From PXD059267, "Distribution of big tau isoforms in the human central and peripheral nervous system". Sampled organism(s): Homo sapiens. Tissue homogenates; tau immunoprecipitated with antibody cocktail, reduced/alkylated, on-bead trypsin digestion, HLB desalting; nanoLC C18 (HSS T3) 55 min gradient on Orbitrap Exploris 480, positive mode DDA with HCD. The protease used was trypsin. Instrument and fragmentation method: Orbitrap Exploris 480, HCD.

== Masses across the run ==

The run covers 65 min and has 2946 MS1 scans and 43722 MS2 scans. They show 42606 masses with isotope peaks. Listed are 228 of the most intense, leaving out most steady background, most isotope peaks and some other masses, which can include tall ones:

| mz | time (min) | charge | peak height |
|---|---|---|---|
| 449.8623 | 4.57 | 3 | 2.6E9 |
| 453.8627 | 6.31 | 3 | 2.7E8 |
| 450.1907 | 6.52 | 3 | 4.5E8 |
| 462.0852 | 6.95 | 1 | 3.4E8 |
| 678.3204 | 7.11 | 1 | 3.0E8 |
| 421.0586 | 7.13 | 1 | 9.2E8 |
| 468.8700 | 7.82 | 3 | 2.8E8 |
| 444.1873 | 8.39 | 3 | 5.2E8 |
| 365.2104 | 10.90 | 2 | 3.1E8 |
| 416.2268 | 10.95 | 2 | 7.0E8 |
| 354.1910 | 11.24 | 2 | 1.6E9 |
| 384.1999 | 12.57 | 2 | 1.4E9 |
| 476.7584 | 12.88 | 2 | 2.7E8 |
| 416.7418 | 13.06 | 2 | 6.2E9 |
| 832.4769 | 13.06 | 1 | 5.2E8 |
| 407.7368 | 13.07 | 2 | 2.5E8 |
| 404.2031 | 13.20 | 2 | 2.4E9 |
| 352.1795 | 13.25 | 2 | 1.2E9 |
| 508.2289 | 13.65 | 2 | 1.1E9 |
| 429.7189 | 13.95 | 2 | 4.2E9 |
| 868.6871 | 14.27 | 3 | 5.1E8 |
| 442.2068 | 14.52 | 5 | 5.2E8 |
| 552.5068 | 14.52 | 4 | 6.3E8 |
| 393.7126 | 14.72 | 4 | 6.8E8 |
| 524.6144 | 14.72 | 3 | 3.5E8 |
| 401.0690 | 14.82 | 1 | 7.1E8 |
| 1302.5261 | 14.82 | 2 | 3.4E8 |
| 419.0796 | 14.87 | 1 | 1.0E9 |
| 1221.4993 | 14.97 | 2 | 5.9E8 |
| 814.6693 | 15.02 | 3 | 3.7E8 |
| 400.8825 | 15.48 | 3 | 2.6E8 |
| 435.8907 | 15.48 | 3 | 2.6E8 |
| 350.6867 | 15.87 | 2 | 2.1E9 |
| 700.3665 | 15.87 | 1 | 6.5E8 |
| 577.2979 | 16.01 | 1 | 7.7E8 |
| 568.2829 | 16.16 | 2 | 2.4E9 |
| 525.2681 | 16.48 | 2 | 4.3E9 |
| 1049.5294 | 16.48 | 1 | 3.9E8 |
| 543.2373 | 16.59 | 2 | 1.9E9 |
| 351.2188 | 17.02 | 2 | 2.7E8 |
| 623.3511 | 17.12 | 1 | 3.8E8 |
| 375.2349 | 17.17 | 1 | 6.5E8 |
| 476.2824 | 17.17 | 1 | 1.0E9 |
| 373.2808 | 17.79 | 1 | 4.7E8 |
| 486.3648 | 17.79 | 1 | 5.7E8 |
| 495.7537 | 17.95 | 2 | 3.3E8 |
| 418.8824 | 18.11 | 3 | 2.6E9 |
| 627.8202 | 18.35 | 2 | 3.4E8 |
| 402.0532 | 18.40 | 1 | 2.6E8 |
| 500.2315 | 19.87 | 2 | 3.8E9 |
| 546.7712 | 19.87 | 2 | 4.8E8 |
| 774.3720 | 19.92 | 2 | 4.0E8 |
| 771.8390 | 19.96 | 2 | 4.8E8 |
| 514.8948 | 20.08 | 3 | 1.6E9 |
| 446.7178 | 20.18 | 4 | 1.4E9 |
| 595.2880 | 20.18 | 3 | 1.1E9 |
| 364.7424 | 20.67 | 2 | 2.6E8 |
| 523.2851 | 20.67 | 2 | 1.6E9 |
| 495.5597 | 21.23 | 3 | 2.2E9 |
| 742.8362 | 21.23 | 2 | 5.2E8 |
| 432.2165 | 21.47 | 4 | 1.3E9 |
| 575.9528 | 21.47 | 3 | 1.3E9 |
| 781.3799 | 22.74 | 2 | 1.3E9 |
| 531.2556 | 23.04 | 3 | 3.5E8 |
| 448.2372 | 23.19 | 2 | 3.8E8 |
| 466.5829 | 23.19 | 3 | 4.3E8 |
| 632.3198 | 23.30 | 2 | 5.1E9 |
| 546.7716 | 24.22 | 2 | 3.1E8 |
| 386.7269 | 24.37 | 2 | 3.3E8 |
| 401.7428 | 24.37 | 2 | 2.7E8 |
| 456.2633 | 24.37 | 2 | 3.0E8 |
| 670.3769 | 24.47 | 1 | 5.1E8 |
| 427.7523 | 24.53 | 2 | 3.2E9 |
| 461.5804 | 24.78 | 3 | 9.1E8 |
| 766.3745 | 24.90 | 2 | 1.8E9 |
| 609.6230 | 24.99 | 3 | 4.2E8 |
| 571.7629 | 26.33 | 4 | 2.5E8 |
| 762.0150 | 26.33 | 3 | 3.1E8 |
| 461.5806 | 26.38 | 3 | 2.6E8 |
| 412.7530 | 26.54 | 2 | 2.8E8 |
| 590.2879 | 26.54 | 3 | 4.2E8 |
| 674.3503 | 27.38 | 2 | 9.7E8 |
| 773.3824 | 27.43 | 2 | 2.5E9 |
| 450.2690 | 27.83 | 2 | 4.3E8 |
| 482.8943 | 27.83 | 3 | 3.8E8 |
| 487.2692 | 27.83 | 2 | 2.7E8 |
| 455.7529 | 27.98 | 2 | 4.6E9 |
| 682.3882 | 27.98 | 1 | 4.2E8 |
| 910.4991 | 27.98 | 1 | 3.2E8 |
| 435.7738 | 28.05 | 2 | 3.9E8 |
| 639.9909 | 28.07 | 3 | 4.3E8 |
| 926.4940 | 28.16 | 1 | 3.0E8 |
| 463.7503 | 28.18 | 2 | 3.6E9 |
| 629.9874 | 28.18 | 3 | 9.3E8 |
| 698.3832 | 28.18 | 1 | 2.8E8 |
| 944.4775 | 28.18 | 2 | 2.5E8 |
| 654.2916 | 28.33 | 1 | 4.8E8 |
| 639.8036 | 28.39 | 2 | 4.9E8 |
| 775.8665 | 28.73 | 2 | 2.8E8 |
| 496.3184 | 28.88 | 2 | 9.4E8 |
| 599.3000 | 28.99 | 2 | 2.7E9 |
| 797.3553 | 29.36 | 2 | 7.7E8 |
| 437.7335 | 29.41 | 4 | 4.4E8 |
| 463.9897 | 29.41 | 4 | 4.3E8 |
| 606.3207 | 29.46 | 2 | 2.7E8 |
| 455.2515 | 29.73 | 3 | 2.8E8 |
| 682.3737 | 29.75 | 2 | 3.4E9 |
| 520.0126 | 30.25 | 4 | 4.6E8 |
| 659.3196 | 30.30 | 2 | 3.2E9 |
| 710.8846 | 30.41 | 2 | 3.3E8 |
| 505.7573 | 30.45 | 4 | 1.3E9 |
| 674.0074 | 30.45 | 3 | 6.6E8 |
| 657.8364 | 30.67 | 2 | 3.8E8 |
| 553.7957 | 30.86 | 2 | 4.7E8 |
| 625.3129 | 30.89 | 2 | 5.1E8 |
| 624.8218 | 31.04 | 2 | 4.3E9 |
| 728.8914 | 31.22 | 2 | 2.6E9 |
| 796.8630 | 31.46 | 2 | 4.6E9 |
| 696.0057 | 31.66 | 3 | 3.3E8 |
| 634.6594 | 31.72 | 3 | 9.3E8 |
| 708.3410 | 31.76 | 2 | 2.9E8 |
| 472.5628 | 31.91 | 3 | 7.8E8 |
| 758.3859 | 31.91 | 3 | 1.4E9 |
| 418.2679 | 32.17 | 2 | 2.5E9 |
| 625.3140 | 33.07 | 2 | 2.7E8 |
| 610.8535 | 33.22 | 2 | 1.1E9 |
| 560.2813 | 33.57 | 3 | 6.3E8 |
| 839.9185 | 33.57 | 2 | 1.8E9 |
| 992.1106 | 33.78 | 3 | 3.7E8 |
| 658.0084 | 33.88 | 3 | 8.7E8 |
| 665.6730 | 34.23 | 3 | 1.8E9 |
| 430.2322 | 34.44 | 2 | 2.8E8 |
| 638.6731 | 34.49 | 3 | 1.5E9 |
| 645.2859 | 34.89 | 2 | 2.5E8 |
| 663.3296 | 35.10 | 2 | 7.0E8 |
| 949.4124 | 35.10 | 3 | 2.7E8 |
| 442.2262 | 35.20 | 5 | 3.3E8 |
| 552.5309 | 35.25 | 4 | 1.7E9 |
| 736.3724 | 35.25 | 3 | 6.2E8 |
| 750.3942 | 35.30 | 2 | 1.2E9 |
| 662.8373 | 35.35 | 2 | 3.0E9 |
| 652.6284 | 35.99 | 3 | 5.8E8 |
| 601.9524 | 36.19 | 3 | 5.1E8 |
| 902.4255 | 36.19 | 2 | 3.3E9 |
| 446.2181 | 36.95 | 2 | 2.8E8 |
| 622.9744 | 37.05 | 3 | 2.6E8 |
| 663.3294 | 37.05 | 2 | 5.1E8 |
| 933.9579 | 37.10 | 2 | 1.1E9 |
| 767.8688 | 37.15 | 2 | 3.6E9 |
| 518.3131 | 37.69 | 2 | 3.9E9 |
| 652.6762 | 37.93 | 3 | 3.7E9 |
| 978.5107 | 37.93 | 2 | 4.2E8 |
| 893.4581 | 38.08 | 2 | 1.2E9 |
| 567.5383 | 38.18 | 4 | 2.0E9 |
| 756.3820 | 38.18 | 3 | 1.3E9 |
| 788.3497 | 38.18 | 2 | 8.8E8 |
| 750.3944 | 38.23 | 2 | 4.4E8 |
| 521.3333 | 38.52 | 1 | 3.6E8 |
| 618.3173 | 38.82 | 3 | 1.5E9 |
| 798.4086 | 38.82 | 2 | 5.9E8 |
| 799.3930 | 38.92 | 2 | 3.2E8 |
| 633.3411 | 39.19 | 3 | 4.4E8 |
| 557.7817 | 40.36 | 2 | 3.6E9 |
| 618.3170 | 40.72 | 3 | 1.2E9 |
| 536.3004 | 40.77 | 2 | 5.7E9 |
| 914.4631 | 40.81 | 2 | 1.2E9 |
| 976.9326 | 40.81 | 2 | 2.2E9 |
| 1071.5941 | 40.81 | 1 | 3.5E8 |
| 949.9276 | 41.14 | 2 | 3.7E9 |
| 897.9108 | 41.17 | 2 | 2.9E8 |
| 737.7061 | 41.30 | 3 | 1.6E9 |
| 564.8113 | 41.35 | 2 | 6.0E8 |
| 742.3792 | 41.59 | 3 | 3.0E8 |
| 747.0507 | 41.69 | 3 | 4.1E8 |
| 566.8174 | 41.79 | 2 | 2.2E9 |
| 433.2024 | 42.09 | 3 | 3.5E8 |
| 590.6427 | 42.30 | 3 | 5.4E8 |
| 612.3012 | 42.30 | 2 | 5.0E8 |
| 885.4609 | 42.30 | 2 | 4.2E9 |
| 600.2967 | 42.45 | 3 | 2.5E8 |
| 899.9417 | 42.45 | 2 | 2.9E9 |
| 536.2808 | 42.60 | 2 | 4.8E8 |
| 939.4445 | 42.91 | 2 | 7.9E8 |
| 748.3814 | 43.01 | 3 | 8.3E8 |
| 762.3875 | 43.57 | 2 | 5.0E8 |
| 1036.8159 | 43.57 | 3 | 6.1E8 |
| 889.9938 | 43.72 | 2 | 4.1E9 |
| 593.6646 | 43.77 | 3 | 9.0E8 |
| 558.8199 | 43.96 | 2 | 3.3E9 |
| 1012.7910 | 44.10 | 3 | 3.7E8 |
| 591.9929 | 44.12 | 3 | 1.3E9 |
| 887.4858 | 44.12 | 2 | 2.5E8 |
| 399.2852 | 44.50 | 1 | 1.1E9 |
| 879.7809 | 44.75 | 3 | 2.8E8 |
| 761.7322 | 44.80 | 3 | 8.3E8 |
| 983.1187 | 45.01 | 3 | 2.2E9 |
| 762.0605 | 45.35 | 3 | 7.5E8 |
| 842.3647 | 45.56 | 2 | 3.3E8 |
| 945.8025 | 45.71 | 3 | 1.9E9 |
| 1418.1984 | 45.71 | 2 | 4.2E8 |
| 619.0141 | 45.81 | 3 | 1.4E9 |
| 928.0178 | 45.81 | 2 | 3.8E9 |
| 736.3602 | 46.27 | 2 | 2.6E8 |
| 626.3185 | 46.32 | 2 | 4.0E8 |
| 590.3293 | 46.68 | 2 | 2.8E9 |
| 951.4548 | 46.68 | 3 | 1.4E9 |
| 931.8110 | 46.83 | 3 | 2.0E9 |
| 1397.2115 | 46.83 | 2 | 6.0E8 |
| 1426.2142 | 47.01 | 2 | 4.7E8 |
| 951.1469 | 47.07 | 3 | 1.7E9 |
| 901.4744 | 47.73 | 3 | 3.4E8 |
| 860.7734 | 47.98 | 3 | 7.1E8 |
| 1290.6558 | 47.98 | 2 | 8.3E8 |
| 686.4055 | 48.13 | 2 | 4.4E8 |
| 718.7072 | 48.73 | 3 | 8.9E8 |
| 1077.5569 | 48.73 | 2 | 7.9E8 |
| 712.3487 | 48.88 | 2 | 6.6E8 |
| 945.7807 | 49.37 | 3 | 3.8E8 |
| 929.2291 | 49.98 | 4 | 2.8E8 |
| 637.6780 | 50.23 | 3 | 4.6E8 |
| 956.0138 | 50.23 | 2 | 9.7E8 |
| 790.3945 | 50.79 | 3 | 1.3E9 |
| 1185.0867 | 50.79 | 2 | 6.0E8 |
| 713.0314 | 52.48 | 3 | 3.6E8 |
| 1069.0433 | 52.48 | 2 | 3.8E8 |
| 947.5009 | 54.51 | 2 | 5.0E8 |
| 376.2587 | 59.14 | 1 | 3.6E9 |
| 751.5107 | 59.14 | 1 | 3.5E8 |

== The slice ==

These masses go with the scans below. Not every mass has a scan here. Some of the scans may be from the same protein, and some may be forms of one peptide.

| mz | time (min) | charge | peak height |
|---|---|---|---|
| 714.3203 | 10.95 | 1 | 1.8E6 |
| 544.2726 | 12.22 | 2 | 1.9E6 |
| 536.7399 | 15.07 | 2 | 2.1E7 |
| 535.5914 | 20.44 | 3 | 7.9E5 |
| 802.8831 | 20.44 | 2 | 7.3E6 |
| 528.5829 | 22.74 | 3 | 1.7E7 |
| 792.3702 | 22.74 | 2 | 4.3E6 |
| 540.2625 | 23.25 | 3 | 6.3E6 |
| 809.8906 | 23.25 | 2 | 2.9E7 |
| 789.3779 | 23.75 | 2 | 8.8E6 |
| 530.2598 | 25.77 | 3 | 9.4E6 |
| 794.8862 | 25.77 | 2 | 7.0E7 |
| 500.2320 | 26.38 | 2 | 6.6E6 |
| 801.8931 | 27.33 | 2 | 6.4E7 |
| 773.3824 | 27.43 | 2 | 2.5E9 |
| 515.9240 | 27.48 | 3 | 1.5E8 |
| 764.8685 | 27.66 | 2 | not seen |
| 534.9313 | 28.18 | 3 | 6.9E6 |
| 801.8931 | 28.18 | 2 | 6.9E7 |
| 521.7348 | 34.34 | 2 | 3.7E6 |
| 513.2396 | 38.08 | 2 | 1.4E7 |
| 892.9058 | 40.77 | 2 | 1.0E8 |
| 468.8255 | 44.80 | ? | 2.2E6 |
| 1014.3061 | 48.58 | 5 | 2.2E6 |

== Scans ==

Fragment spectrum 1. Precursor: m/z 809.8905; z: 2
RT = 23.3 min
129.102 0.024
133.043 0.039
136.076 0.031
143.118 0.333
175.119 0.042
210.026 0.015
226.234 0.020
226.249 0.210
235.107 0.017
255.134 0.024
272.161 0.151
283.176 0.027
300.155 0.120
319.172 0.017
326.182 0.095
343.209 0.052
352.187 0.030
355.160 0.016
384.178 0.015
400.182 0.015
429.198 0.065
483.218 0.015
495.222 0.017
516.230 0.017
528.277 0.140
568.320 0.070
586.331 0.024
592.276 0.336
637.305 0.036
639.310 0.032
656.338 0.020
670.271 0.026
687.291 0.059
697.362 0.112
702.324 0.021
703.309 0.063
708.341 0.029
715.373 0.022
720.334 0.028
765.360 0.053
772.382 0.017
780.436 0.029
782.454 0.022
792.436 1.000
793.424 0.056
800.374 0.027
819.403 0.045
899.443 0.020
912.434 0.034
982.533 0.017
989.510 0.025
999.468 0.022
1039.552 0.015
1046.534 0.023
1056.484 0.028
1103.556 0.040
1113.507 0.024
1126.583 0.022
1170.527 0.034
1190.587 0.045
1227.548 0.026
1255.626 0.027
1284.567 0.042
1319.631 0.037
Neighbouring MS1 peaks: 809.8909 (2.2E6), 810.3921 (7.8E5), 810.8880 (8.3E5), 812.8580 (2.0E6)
Ions assigned: y5 495.222 | y6 +P 592.276 | y7 +Q 720.334 | y8 +V 819.403 | y10 +GL 989.510 | y11 +G 1046.534 | y12 +G 1103.556 | y13 +S 1190.587 | y14 +E 1319.631 | b2 +[+57.0215]-LE 300.155 | b3 +E 429.198 | b4 +S 516.230 | b7 +GGG 687.291 | b8 +L 800.374 | b9 +V 899.443 | y1-H2O 129.102 | y6-CH4SO 528.277 | y7-CH4SO 656.338 | y7-H2O 702.324 | y7-NH3 703.309 | y11-CH4SO 982.533 | y12-CH4SO 1039.552 | y13-CH4SO 1126.583 | y14-CH4SO 1255.626 | a1 143.118 | a2 272.161 | a8 772.382
Matches: {"[+57.0215]-LEESGGGLVQPGGSM[+15.9949]K": 0.50, "[+57.0215]-LEESGGGLVQP[+15.9949]GGSMK": 0.15, "LE[+57.0215]ESGGGLVQPGGSM[+15.9949]K": 0.05}

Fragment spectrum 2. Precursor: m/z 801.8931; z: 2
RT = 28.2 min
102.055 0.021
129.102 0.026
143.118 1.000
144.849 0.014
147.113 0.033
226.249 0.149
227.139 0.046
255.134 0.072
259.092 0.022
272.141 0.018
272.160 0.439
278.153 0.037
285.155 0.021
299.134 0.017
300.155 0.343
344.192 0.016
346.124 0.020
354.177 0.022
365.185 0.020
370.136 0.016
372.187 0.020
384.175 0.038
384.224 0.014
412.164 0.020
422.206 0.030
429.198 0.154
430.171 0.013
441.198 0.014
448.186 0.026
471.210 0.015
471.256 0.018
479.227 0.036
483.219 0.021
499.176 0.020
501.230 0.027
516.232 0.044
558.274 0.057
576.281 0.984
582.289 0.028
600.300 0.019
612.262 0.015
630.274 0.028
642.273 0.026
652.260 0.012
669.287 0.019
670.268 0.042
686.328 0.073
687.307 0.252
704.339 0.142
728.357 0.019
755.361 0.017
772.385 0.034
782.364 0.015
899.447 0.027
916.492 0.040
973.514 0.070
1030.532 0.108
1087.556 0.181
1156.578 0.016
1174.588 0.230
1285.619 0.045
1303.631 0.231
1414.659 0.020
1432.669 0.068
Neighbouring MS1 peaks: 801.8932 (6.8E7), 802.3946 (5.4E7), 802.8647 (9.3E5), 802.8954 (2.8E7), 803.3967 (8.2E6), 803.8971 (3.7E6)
Ions assigned: y1 +K 147.113 | y2 +M 278.153 | y3 +S 365.185 | y4 +G 422.206 | y5 +G 479.227 | y6 +P 576.281 | y7 +Q 704.339 | y9 +LV 916.492 | y10 +G 973.514 | y11 +G 1030.532 | y12 +G 1087.556 | y13 +S 1174.588 | y14 +E 1303.631 | y15 +E 1432.669 | b2 +[+57.0215]-LE 300.155 | b3 +E 429.198 | b4 +S 516.232 | b6 +GG 630.274 | b9 +GLV 899.447 | y1-H2O 129.102 | y6-H2O 558.274 | y7-H2O 686.328 | y13-H2O 1156.578 | y14-H2O 1285.619 | y15-H2O 1414.659 | b6-H2O 612.262 | b7-H2O 669.287 | b8-H2O 782.364 | a1 143.118 | a2 272.160 | internal-EE 259.092 | internal-GGGL 285.155 | internal-PGGS 299.134 | internal-EES 346.124 | immonium E 102.055
Matches: {"[+57.0215]-LEESGGGLVQPGGSMK": 0.60}

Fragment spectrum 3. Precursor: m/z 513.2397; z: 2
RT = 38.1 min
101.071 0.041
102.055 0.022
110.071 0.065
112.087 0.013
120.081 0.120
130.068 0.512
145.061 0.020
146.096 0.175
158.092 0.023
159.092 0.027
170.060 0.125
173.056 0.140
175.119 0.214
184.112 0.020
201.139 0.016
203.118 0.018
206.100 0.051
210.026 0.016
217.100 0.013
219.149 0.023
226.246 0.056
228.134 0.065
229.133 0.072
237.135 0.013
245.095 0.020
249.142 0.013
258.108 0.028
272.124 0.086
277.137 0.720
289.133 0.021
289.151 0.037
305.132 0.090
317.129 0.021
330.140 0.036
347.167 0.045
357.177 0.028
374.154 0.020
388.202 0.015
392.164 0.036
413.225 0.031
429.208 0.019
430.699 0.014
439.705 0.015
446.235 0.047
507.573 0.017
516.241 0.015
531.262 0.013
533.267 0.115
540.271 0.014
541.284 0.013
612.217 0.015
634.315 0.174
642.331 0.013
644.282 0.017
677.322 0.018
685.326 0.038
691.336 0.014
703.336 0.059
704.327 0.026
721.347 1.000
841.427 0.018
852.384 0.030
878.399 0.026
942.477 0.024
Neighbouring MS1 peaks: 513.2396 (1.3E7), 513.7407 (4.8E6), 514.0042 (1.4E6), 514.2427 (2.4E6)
Ions assigned: y1 +R 175.119 | y3 +GD 347.167 | y4 +V 446.235 | y5 +S 533.267 | y6 +T 634.315 | y7 +S 721.347 | y8 +M 852.384 | b2 +[+26.0157]-FM 305.132 | b3 +S 392.164 | y1-NH3 158.092 | y3-NH3 330.140 | y4-NH3 429.208 | y5-NH3 516.241 | y7-H2O 703.336 | y7-NH3 704.327 | b3-H2O 374.154 | a1 146.096 | a2 277.137 | internal-GD-CO 145.061 | internal-GD 173.056 | internal-VGD 272.124 | immonium R-NH3 112.087 | immonium F 120.081
Matches: {"[+26.0157]-FMSTSVGDR": 0.70}

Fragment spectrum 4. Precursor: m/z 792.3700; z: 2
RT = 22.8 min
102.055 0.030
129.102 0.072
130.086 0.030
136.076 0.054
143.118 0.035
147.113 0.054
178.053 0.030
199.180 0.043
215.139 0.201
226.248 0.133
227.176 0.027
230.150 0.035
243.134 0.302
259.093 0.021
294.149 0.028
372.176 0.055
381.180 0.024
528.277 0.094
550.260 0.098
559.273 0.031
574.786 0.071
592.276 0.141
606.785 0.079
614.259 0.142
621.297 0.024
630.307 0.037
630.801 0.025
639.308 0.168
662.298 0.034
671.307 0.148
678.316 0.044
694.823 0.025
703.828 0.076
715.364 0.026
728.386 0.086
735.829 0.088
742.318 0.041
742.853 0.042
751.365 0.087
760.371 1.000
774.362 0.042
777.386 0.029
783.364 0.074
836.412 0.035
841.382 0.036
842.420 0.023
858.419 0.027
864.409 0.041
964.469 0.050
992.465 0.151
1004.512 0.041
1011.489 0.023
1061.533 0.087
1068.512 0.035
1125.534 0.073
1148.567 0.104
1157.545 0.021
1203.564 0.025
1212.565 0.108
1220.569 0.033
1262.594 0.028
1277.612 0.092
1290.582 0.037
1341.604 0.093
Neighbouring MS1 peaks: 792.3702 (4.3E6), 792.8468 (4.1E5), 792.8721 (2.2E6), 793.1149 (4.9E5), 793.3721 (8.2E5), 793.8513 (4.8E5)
Ions assigned: no assignments
Matches: no reliable match

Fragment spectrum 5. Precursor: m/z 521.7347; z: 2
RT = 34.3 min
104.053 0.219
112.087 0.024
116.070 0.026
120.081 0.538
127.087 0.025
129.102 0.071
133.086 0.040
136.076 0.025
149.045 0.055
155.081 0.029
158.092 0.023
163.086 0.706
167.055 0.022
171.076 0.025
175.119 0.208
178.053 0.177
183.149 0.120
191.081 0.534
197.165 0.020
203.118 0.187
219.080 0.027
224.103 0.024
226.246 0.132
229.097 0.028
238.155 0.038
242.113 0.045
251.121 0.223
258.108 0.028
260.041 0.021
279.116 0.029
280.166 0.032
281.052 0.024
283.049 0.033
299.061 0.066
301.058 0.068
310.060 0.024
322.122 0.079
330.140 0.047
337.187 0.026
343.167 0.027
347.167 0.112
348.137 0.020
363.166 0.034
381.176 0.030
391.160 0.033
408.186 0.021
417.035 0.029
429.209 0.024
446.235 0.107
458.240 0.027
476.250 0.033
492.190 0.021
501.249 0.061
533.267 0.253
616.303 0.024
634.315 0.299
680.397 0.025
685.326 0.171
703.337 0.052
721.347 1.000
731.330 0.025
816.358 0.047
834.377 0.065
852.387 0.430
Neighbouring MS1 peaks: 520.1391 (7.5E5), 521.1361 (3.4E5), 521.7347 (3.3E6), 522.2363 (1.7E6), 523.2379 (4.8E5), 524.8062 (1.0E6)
Ions assigned: y1 +R 175.119 | y3 +GD 347.167 | y4 +V 446.235 | y5 +S 533.267 | y6 +T 634.315 | y7 +S 721.347 | y8 +M 852.387 | b1 +[+43.0058]-F 191.081 | b2 +M 322.122 | y1-NH3 158.092 | y3-NH3 330.140 | y4-NH3 429.209 | y6-H2O 616.303 | y7-H2O 703.337 | y8-H2O 834.377 | b4-H2O 492.190 | a1 163.086 | internal-MS 219.080 | immonium M 104.053 | immonium R-NH3 112.087 | immonium F 120.081
Matches: {"[+43.0058]-FMSTSVGDR": 0.90}

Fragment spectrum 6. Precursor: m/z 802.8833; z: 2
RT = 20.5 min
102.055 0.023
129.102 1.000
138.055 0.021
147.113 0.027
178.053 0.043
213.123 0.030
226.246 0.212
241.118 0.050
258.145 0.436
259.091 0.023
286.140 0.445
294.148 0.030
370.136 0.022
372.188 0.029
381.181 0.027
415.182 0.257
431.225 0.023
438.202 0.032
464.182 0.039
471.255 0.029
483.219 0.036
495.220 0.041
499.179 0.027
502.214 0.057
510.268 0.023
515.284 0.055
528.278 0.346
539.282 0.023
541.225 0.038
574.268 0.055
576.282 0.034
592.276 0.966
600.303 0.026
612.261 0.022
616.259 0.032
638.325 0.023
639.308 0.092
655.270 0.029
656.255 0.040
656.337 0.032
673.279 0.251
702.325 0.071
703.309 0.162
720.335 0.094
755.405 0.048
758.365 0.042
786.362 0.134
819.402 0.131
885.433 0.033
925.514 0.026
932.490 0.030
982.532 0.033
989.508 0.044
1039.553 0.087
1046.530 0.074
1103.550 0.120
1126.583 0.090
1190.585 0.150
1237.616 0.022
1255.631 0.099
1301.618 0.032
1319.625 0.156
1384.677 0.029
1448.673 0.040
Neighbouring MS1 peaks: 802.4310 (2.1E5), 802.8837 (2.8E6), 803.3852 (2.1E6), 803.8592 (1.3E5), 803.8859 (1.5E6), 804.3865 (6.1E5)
Ions assigned: y1 +K 147.113 | y2 +M[+15.9949] 294.148 | y3 +S 381.181 | y4 +G 438.202 | y5 +G 495.220 | y6 +P 592.276 | y7 +Q 720.335 | y8 +V 819.402 | y9 +L 932.490 | y10 +G 989.508 | y11 +G 1046.530 | y12 +G 1103.550 | y13 +S 1190.585 | y14 +E 1319.625 | y15 +E 1448.673 | b2 +[+43.0058]-LE 286.140 | b3 +E 415.182 | b4 +S 502.214 | b6 +GG 616.259 | b7 +G 673.279 | b8 +L 786.362 | b9 +V 885.433 | y5-CH4SO 431.225 | y6-CH4SO 528.278 | y6-H2O 574.268 | y7-CH4SO 656.337 | y7-H2O 702.325 | y7-NH3 703.309 | y8-CH4SO 755.405 | y10-CH4SO 925.514 | y11-CH4SO 982.532 | y12-CH4SO 1039.553 | y13-CH4SO 1126.583 | y14-CH4SO 1255.631 | y14-H2O 1301.618 | y15-CH4SO 1384.677 | b5-H2O 541.225 | b7-H2O 655.270 | a1 129.102 | a2 258.145 | a8 758.365 | internal-EE 259.091 | immonium E 102.055
Matches: {"[+43.0058]-LEESGGGLVQPGGSM[+15.9949]K": 0.85}

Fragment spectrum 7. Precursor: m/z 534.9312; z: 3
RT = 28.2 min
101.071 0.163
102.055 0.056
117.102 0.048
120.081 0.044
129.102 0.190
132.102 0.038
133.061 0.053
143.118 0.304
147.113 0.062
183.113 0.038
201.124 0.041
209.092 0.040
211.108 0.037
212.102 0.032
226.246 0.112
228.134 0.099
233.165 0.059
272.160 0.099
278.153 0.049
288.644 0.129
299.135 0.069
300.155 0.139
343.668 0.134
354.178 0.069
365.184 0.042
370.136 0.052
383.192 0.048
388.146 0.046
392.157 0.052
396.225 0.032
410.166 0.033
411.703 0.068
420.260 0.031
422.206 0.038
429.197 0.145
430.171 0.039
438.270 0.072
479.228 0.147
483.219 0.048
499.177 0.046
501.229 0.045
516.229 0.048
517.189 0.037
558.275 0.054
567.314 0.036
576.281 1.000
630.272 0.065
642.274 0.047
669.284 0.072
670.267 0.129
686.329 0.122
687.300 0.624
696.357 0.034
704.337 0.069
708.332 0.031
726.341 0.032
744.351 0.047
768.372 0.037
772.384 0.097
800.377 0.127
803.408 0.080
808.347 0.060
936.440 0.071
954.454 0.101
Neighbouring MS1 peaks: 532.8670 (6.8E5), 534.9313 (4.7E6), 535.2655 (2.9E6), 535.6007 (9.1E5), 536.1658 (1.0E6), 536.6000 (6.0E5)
Ions assigned: y1 +K 147.113 | y2 +M 278.153 | y3 +S 365.184 | y4 +G 422.206 | y5 +G 479.228 | y6 +P 576.281 | y6 2+ 288.644 | y7 +Q 704.337 | y8 +V 803.408 | b2 +[+57.0215]-LE 300.155 | b3 +E 429.197 | b4 +S 516.229 | b6 +GG 630.272 | b7 +G 687.300 | b8 +L 800.377 | y1-H2O 129.102 | y6-H2O 558.275 | y7-H2O 686.329 | y7-H2O 2+ 343.668 | y15-NH3 2+ 708.332 | b7-H2O 669.284 | a1 143.118 | a2 272.160 | a8 772.384 | internal-PGG 212.102 | internal-VQ 228.134 | internal-PGGS 299.135 | internal-LVQP 438.270 | immonium Q 101.071 | immonium E 102.055
Matches: {"[+57.0215]-LEESGGGLVQPGGSMK": 0.70}

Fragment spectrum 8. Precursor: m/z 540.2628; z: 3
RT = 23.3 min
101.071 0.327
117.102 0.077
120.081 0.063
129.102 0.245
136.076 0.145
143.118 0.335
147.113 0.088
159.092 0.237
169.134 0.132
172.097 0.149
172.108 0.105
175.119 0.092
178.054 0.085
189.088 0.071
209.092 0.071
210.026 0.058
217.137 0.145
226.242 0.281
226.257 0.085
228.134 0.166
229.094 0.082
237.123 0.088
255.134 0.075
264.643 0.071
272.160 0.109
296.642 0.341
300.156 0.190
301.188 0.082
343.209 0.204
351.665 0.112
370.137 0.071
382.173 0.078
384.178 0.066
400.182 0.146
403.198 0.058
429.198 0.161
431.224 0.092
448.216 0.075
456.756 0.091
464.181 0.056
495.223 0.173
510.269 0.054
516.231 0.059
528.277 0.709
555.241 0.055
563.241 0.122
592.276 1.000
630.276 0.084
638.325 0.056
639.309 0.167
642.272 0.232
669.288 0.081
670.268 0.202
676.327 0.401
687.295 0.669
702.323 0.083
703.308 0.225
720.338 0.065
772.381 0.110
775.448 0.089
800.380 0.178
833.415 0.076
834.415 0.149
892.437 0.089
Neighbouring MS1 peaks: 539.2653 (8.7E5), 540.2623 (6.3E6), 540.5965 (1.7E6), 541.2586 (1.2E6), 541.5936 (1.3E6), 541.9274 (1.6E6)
Relative to scan 6, this peptide measures about 14.01 Da heavier. The peaks in common include that scan's y1, y5, y6 and y7. Shifted by that mass: scan 6's b2 to 300.156, b3 to 429.198, b4 to 516.231, b6 to 630.276, b7 to 687.295.
Ions assigned: y1 +K 147.113 | y5 495.223 | y6 +P 592.276 | y6 2+ 296.642 | y7 +Q 720.338 | b2 +[+57.0215]-LE 300.156 | b3 +E 429.198 | b4 +S 516.231 | b6 +GG 630.276 | b7 +G 687.295 | b8 +L 800.380 | y1-H2O 129.102 | y5-CH4SO 431.224 | y6-CH4SO 528.277 | y6-CH4SO 2+ 264.643 | y7-H2O 702.323 | y7-NH3 703.308 | y7-H2O 2+ 351.665 | b5-H2O 555.241 | b7-H2O 669.288 | a1 143.118 | a2 272.160 | a8 772.381 | internal-GGL 228.134 | immonium Q 101.071
Matches: {"[+57.0215]-LEESGGGLVQPGGSM[+15.9949]K": 0.65, "LE[+57.0215]ESGGGLVQPGGSM[+15.9949]K": 0.05, "[+57.0215]-LEESGGGLVQP[+15.9949]GGSMK": 0.05}

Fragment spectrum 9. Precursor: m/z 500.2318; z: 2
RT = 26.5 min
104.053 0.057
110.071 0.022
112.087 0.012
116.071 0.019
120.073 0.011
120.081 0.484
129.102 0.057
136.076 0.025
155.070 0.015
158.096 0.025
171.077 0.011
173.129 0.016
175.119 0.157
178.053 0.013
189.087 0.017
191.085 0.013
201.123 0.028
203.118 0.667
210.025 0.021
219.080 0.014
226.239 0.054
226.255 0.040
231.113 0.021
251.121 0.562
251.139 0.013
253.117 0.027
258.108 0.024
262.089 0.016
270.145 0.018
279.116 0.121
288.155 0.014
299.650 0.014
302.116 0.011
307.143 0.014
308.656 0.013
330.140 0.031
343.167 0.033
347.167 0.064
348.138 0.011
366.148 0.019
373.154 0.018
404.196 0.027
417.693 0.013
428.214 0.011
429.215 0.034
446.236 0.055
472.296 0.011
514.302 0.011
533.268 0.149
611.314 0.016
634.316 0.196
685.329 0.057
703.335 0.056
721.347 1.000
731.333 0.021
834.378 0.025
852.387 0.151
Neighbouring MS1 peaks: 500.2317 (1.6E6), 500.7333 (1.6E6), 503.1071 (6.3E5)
Against scan 5, this peptide measures about 43.01 Da lighter. The peaks in common include that scan's y1, y3, y4, y5, y6, y7 and y8. Shifted by that mass: that scan's b2 to 279.116.
Ions assigned: y1 +R 175.119 | y3 +GD 347.167 | y4 +V 446.236 | y5 +S 533.268 | y6 +T 634.316 | y7 +S 721.347 | y8 +M 852.387 | b2 +FM 279.116 | b3 +S 366.148 | y3-NH3 330.140 | y6-H2O 2+ 308.656 | y7-H2O 703.335 | y8-H2O 834.378 | y8-H2O 2+ 417.693 | b3-H2O 348.138 | a2 251.121 | internal-ST-H2O 171.077 | internal-ST 189.087 | internal-MS-CO 191.085 | internal-MS 219.080 | internal-TSV-H2O 270.145 | internal-TSV 288.155 | immonium M 104.053 | immonium R-NH3 112.087 | immonium F 120.081
Matches: {"FMSTSVGDR": 0.99}

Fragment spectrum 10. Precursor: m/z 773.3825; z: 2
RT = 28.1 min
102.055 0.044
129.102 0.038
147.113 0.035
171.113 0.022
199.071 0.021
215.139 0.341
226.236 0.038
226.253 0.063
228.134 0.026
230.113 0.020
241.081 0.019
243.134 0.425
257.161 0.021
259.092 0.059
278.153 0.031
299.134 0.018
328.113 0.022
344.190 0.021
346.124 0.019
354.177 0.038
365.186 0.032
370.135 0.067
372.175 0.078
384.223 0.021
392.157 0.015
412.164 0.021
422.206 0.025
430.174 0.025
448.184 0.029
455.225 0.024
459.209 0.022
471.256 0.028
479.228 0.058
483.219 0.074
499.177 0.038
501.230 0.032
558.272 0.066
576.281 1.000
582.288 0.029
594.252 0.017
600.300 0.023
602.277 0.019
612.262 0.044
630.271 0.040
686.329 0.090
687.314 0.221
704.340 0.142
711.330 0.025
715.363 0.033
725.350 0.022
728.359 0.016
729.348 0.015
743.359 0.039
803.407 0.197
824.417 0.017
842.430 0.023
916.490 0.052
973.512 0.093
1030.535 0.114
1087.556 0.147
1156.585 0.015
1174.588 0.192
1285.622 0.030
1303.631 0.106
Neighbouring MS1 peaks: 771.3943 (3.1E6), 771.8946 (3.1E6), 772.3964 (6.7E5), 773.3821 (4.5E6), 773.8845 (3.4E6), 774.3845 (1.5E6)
Ions assigned: y1 +K 147.113 | y2 +M 278.153 | y3 +S 365.186 | y4 +G 422.206 | y5 +G 479.228 | y6 +P 576.281 | y7 +Q 704.340 | y8 +V 803.407 | y9 +L 916.490 | y10 +G 973.512 | y11 +G 1030.535 | y12 +G 1087.556 | y13 +S 1174.588 | y14 +E 1303.631 | b2 +LE 243.134 | b3 +E 372.175 | b4 +S 459.209 | b7 +GGG 630.271 | b8 +L 743.359 | b9 +V 842.430 | y1-H2O 129.102 | y6-H2O 558.272 | y7-H2O 686.329 | y7-NH3 687.314 | y13-H2O 1156.585 | y14-H2O 1285.622 | b7-H2O 612.262 | b8-H2O 725.350 | b9-H2O 824.417 | a2 215.139 | a7 602.277 | a8 715.363 | internal-GL 171.113 | internal-VQ 228.134 | internal-EE-H2O 241.081 | internal-EE 259.092 | internal-PGGS 299.134 | internal-EES-H2O 328.113 | internal-EES 346.124 | internal-PGGSM 430.174 | immonium E 102.055
Matches: {"LEESGGGLVQPGGSMK": 0.99}

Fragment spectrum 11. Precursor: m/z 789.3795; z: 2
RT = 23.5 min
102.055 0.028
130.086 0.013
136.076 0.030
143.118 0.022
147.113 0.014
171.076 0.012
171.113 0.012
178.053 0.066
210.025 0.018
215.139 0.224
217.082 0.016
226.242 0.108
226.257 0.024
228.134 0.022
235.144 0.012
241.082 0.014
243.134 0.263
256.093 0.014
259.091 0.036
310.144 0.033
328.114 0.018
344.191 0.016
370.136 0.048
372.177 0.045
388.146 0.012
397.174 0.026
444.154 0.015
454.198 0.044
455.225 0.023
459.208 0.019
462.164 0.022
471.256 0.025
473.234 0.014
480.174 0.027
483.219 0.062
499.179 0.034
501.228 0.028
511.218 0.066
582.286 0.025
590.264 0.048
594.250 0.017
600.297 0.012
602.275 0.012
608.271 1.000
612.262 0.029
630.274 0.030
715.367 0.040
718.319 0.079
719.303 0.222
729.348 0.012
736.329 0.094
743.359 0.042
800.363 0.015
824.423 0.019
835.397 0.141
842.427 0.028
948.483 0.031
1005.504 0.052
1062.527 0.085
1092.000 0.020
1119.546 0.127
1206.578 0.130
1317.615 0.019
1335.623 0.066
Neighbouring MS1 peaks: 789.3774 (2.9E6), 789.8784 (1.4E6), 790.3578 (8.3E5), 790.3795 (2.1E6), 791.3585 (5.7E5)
Against scan 10, the neutral mass is about 31.99 Da heavier. The peaks in common include that scan's b2, b3, b4, b7, b8, b9 and y1. Moved by the same mass: scan 10's y2 to 310.144, y3 to 397.174, y4 to 454.198, y5 to 511.218, y6 to 608.271.
Ions assigned: y1 +K 147.113 | y2 +M[+31.9898] 310.144 | y3 +S 397.174 | y4 +G 454.198 | y5 +G 511.218 | y6 +P 608.271 | y7 +Q 736.329 | y8 +V 835.397 | y9 +L 948.483 | y10 +G 1005.504 | y11 +G 1062.527 | y12 +G 1119.546 | y13 +S 1206.578 | y14 +E 1335.623 | b2 +LE 243.134 | b3 +E 372.177 | b4 +S 459.208 | b7 +GGG 630.274 | b8 +L 743.359 | b9 +V 842.427 | y1-NH3 130.086 | y6-H2O 590.264 | y7-H2O 718.319 | y7-NH3 719.303 | y14-H2O 1317.615 | b7-H2O 612.262 | b9-H2O 824.423 | a2 215.139 | a7 602.275 | a8 715.367 | internal-GL-CO 143.118 | internal-GL 171.113 | internal-ES 217.082 | internal-VQ 228.134 | internal-EE-H2O 241.082 | internal-EE 259.091 | internal-PGGSM[+31.9898] 462.164 | immonium E 102.055
Matches: {"LEESGGGLVQPGGSM[+31.9898]K": 0.90}

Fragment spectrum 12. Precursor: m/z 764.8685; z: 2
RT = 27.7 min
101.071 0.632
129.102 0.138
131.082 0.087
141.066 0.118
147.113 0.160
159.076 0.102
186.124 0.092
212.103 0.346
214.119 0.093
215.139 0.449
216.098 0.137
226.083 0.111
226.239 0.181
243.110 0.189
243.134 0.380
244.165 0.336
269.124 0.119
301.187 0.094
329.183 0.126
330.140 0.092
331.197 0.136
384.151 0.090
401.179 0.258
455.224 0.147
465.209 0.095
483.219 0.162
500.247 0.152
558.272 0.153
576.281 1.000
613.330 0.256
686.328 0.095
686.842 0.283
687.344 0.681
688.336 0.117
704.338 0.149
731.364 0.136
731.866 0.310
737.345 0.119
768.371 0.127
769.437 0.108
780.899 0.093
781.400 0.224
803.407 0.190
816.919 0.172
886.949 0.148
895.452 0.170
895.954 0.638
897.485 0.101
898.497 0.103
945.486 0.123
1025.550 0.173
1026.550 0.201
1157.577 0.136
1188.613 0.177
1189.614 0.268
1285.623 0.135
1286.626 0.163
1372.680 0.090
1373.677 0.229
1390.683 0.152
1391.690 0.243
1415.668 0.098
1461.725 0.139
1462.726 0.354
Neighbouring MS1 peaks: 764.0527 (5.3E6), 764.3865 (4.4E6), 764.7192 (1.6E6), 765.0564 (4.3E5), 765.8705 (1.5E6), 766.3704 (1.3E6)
Ions assigned: no assignments
Matches: not identified

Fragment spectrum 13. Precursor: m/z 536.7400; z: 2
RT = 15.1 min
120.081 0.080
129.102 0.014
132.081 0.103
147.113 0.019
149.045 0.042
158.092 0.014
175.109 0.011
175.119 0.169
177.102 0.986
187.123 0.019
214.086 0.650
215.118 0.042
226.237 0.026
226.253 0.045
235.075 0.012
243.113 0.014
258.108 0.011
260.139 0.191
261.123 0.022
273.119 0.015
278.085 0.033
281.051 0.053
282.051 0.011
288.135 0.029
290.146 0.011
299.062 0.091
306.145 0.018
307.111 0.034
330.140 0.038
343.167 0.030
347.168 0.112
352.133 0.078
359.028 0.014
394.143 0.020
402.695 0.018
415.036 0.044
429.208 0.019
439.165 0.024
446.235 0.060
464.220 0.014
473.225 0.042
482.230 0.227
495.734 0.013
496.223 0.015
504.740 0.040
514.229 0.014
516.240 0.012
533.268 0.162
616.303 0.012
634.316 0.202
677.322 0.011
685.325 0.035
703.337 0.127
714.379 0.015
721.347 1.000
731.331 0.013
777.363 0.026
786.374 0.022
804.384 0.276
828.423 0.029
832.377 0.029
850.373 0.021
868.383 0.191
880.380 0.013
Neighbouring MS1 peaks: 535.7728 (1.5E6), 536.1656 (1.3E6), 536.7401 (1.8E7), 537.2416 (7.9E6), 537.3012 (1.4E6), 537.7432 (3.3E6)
Compared with scan 9, this peptide measures about 73.02 Da heavier. The peaks in common include that scan's y1, y3, y4, y5, y6 and y7. Shifted by that mass: that scan's b2 to 352.133, b3 to 439.165.
Ions assigned: y1 +R 175.119 | y2 +D 290.146 | y3 +G 347.168 | y4 +V 446.235 | y5 +S 533.268 | y6 +T 634.316 | y7 +S 721.347 | y8 +M[+15.9949] 868.383 | b2 +[+57.0215]-FM[+15.9949] 352.133 | b3 +S 439.165 | y1-NH3 158.092 | y2-NH3 273.119 | y3-NH3 330.140 | y4-NH3 429.208 | y5-NH3 516.240 | y6-H2O 616.303 | y7-H2O 703.337 | y8-CH4SO 804.384 | y8-H2O 850.373 | b2-CH4SO 288.135 | a1 177.102 | p-CH4SO 2+ 504.740 | internal-M[+15.9949]S 235.075 | immonium F 120.081
Matches: {"[+57.0215]-FM[+15.9949]STSVGDR": 0.90}

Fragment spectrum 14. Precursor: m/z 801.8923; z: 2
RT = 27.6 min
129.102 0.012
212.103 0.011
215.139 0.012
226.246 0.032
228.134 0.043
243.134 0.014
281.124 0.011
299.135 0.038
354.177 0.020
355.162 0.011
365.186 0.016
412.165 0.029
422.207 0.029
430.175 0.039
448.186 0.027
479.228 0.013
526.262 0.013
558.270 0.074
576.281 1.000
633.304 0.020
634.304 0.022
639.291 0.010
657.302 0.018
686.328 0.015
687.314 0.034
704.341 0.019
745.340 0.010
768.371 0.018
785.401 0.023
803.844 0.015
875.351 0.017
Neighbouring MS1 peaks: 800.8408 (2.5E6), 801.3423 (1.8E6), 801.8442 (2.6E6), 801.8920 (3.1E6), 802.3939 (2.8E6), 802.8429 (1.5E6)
Ions assigned: no assignments
Matches: no confident match

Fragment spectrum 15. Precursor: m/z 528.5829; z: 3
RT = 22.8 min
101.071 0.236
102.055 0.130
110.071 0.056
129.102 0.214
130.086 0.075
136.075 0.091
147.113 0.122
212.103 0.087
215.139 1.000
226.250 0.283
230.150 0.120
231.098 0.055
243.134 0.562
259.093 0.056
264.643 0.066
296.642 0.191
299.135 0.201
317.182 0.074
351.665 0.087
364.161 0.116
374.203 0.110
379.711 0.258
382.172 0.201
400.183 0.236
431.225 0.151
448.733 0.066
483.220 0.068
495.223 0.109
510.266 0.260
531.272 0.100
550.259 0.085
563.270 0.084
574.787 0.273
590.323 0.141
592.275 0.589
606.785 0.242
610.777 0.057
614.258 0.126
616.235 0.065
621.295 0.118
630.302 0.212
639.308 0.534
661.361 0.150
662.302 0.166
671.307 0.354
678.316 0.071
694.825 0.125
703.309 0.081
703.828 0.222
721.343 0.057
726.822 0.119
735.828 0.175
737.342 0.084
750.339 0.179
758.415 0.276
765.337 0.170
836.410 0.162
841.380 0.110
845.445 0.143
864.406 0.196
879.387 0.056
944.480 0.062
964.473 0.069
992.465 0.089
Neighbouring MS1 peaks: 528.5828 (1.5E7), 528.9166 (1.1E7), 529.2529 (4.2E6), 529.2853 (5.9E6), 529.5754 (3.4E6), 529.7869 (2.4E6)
Ions assigned: no assignments
Matches: unassigned

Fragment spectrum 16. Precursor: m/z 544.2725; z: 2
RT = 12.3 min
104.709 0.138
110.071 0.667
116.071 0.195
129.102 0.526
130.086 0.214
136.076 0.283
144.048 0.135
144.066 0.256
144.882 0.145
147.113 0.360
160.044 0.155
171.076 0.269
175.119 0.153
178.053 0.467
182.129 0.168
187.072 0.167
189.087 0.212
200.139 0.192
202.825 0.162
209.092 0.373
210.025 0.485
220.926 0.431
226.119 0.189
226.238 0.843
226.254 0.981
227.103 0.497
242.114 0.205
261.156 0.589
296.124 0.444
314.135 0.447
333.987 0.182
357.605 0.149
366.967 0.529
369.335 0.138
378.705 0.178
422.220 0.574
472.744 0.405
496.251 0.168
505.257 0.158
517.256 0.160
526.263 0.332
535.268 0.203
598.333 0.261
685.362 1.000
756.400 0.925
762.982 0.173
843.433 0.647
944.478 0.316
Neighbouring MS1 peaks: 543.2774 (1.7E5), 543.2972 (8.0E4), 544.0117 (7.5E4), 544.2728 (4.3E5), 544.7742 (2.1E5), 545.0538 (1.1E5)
Ions assigned: y1 +K 147.113 | y2 +N 261.156 | y5 +SHL 598.333 | y6 +S 685.362 | y7 +A 756.400 | y7 2+ 378.705 | y8 +S 843.433 | y8 2+ 422.220 | y9 +T 944.478 | y9 2+ 472.744 | b1 +[+42.0106]-T 144.066 | y1-H2O 129.102 | y1-NH3 130.086 | b2-H2O 227.103 | b3-H2O 314.135 | a1 116.071 | p-H2O 2+ 535.268 | internal-TS-H2O 171.076 | internal-TS 189.087 | immonium H 110.071
Matches: {"[+42.0106]-TTSASSHLNK": 0.99}

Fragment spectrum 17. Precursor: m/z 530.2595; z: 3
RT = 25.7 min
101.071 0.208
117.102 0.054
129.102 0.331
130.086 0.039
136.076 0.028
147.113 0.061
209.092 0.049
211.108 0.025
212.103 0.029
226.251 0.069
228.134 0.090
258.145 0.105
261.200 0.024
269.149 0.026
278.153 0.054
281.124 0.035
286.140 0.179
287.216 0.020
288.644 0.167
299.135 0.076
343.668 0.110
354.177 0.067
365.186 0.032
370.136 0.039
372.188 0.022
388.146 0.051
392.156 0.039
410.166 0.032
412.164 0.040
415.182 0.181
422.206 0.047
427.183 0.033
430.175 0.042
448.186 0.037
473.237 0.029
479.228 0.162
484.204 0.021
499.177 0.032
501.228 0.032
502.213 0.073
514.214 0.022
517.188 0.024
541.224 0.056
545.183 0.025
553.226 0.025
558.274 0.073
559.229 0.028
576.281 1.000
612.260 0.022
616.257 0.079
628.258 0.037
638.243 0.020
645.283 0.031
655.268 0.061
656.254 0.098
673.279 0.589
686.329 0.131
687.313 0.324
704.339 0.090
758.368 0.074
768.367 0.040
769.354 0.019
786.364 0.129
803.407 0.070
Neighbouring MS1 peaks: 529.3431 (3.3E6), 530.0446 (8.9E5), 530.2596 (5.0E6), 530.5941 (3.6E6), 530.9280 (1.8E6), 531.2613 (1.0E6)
Relative to scan 6, this peptide measures about 16.00 Da lighter. Shared peaks include that scan's b2, b3, b4, b6, b7, b8 and y1. Moved by the same mass: scan 6's y2 to 278.153, y3 to 365.186, y4 to 422.206, y5 to 479.228, y6 to 576.281.
Ions assigned: y1 +K 147.113 | y2 +M 278.153 | y3 +S 365.186 | y4 +G 422.206 | y5 +G 479.228 | y6 +P 576.281 | y6 2+ 288.644 | y7 +Q 704.339 | y8 +V 803.407 | b2 +[+43.0058]-LE 286.140 | b3 +E 415.182 | b4 +S 502.213 | b6 +GG 616.257 | b7 +G 673.279 | b8 +L 786.364 | y1-NH3 130.086 | y6-H2O 558.274 | y7-H2O 686.329 | y7-NH3 687.313 | y7-H2O 2+ 343.668 | b4-H2O 484.204 | b5-H2O 541.224 | b7-H2O 655.268 | a1 129.102 | a2 258.145 | a7 645.283 | a8 758.368 | internal-PGG 212.103 | internal-VQ 228.134 | internal-PGGS 299.135 | internal-PGGSM 430.175 | immonium Q 101.071
Matches: {"[+43.0058]-LEESGGGLVQPGGSMK": 0.90}

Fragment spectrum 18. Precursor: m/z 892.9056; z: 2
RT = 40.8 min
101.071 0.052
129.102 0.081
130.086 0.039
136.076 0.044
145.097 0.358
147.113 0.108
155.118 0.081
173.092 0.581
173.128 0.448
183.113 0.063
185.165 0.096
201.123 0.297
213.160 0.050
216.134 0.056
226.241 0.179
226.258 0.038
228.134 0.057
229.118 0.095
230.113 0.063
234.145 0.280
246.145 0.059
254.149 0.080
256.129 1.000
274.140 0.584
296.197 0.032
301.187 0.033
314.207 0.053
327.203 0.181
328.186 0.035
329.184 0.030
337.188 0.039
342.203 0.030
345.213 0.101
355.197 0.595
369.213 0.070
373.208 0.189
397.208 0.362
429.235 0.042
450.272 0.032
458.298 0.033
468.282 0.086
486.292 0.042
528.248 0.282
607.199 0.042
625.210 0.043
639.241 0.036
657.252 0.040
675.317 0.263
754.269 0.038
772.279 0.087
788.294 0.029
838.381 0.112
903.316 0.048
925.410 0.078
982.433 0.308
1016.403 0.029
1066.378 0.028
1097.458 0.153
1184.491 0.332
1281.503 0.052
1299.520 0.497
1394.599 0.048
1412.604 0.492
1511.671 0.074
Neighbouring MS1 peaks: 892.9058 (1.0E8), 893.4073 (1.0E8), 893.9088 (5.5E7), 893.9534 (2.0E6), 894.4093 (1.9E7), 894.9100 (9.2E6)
Ions assigned: y1 +K 147.113 | y2 +S 234.145 | y3 +Y 397.208 | y4 +M 528.248 | y5 +F 675.317 | y6 +Y 838.381 | y7 +S 925.410 | y8 +G 982.433 | y9 +D 1097.458 | y10 +S 1184.491 | y11 +D 1299.520 | y12 +L 1412.604 | y13 +V 1511.671 | b2 +TA 173.092 | b3 +T 274.140 | b4 +V 373.208 | b5 +L 486.292 | y1-H2O 129.102 | y1-NH3 130.086 | y2-H2O 216.134 | y11-H2O 1281.503 | y12-H2O 1394.599 | b3-H2O 256.129 | b4-H2O 355.197 | b5-H2O 468.282 | a2 145.097 | a3 246.145 | a4 345.213 | a5 458.298 | internal-TV-CO 173.128 | internal-TV-H2O 183.113 | internal-VL-CO 185.165 | internal-TV 201.123 | internal-VL 213.160 | internal-LD 229.118 | internal-TVL-H2O 296.197 | internal-TVL 314.207 | internal-VLD 328.186 | internal-TVLD 429.235 | immonium Y 136.076
Matches: {"TATVLDSDGSYFMYSK": 0.99}

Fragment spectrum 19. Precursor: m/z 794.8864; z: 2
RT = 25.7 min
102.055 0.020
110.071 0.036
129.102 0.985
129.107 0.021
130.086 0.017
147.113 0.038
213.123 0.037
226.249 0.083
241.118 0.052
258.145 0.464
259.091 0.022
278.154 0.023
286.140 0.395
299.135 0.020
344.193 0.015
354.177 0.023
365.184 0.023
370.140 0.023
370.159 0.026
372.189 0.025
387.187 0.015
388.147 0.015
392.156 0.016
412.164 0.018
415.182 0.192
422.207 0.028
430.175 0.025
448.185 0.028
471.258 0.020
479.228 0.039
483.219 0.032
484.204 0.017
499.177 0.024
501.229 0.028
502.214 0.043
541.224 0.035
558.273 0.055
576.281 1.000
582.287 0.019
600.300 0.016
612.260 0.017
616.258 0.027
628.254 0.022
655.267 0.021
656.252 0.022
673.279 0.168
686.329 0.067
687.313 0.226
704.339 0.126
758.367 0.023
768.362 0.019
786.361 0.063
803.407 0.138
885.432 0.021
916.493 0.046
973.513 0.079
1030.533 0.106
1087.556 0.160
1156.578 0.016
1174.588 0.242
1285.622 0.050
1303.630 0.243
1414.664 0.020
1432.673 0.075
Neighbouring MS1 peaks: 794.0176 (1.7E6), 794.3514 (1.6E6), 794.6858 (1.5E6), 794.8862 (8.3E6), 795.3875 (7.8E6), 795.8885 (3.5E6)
The same neutral mass as scan 17, in a different charge state and at about the same time. Recurring here: that scan's y1, y2, y3, y4, y5, y6, y7 and y8.
Ions assigned: y1 +K 147.113 | y2 +M 278.154 | y3 +S 365.184 | y4 +G 422.207 | y5 +G 479.228 | y6 +P 576.281 | y7 +Q 704.339 | y8 +V 803.407 | y9 +L 916.493 | y10 +G 973.513 | y11 +G 1030.533 | y12 +G 1087.556 | y13 +S 1174.588 | y14 +E 1303.630 | y15 +E 1432.673 | b2 +[+43.0058]-LE 286.140 | b3 +E 415.182 | b4 +S 502.214 | b6 +GG 616.258 | b7 +G 673.279 | b8 +L 786.361 | b9 +V 885.432 | y1-NH3 130.086 | y6-H2O 558.273 | y7-H2O 686.329 | y7-NH3 687.313 | y13-H2O 1156.578 | y14-H2O 1285.622 | y15-H2O 1414.664 | b4-H2O 484.204 | b5-H2O 541.224 | b7-H2O 655.267 | a1 129.102 | a2 258.145 | a3 387.187 | a8 758.367 | internal-EE 259.091 | internal-PGGS 299.135 | internal-PGGSM 430.175 | immonium E 102.055
Matches: {"[+43.0058]-LEESGGGLVQPGGSMK": 0.80}

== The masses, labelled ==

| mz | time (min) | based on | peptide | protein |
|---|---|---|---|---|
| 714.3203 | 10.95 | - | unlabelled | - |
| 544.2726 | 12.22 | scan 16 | [+42.0106]-TTSASSHLNK | GLUL |
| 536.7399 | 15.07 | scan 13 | [+57.0215]-FM[+15.9949]STSVGDR | - |
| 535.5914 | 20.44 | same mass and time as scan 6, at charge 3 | [+43.0058]-LEESGGGLVQPGGSM[+15.9949]K | - |
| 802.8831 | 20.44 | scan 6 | [+43.0058]-LEESGGGLVQPGGSM[+15.9949]K | - |
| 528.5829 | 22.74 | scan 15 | unlabelled | - |
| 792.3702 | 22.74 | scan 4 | unlabelled | - |
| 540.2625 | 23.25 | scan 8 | [+57.0215]-LEESGGGLVQPGGSM[+15.9949]K (uncertain) | - |
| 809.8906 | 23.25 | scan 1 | [+57.0215]-LEESGGGLVQPGGSM[+15.9949]K (uncertain) | - |
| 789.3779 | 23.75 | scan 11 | LEESGGGLVQPGGSM[+31.9898]K | - |
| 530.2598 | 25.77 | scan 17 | [+43.0058]-LEESGGGLVQPGGSMK | - |
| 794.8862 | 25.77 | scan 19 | [+43.0058]-LEESGGGLVQPGGSMK (uncertain) | - |
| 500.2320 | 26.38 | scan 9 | FMSTSVGDR | - |
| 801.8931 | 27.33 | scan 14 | unlabelled | - |
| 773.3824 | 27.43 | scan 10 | LEESGGGLVQPGGSMK | - |
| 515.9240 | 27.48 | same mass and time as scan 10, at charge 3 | LEESGGGLVQPGGSMK | - |
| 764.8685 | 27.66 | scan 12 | unlabelled | - |
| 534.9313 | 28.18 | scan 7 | [+57.0215]-LEESGGGLVQPGGSMK (uncertain) | - |
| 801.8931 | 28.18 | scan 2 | [+57.0215]-LEESGGGLVQPGGSMK (uncertain) | - |
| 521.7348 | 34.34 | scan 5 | [+43.0058]-FMSTSVGDR | - |
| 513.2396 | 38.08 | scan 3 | [+26.0157]-FMSTSVGDR (uncertain) | - |
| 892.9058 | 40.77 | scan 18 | TATVLDSDGSYFMYSK | - |
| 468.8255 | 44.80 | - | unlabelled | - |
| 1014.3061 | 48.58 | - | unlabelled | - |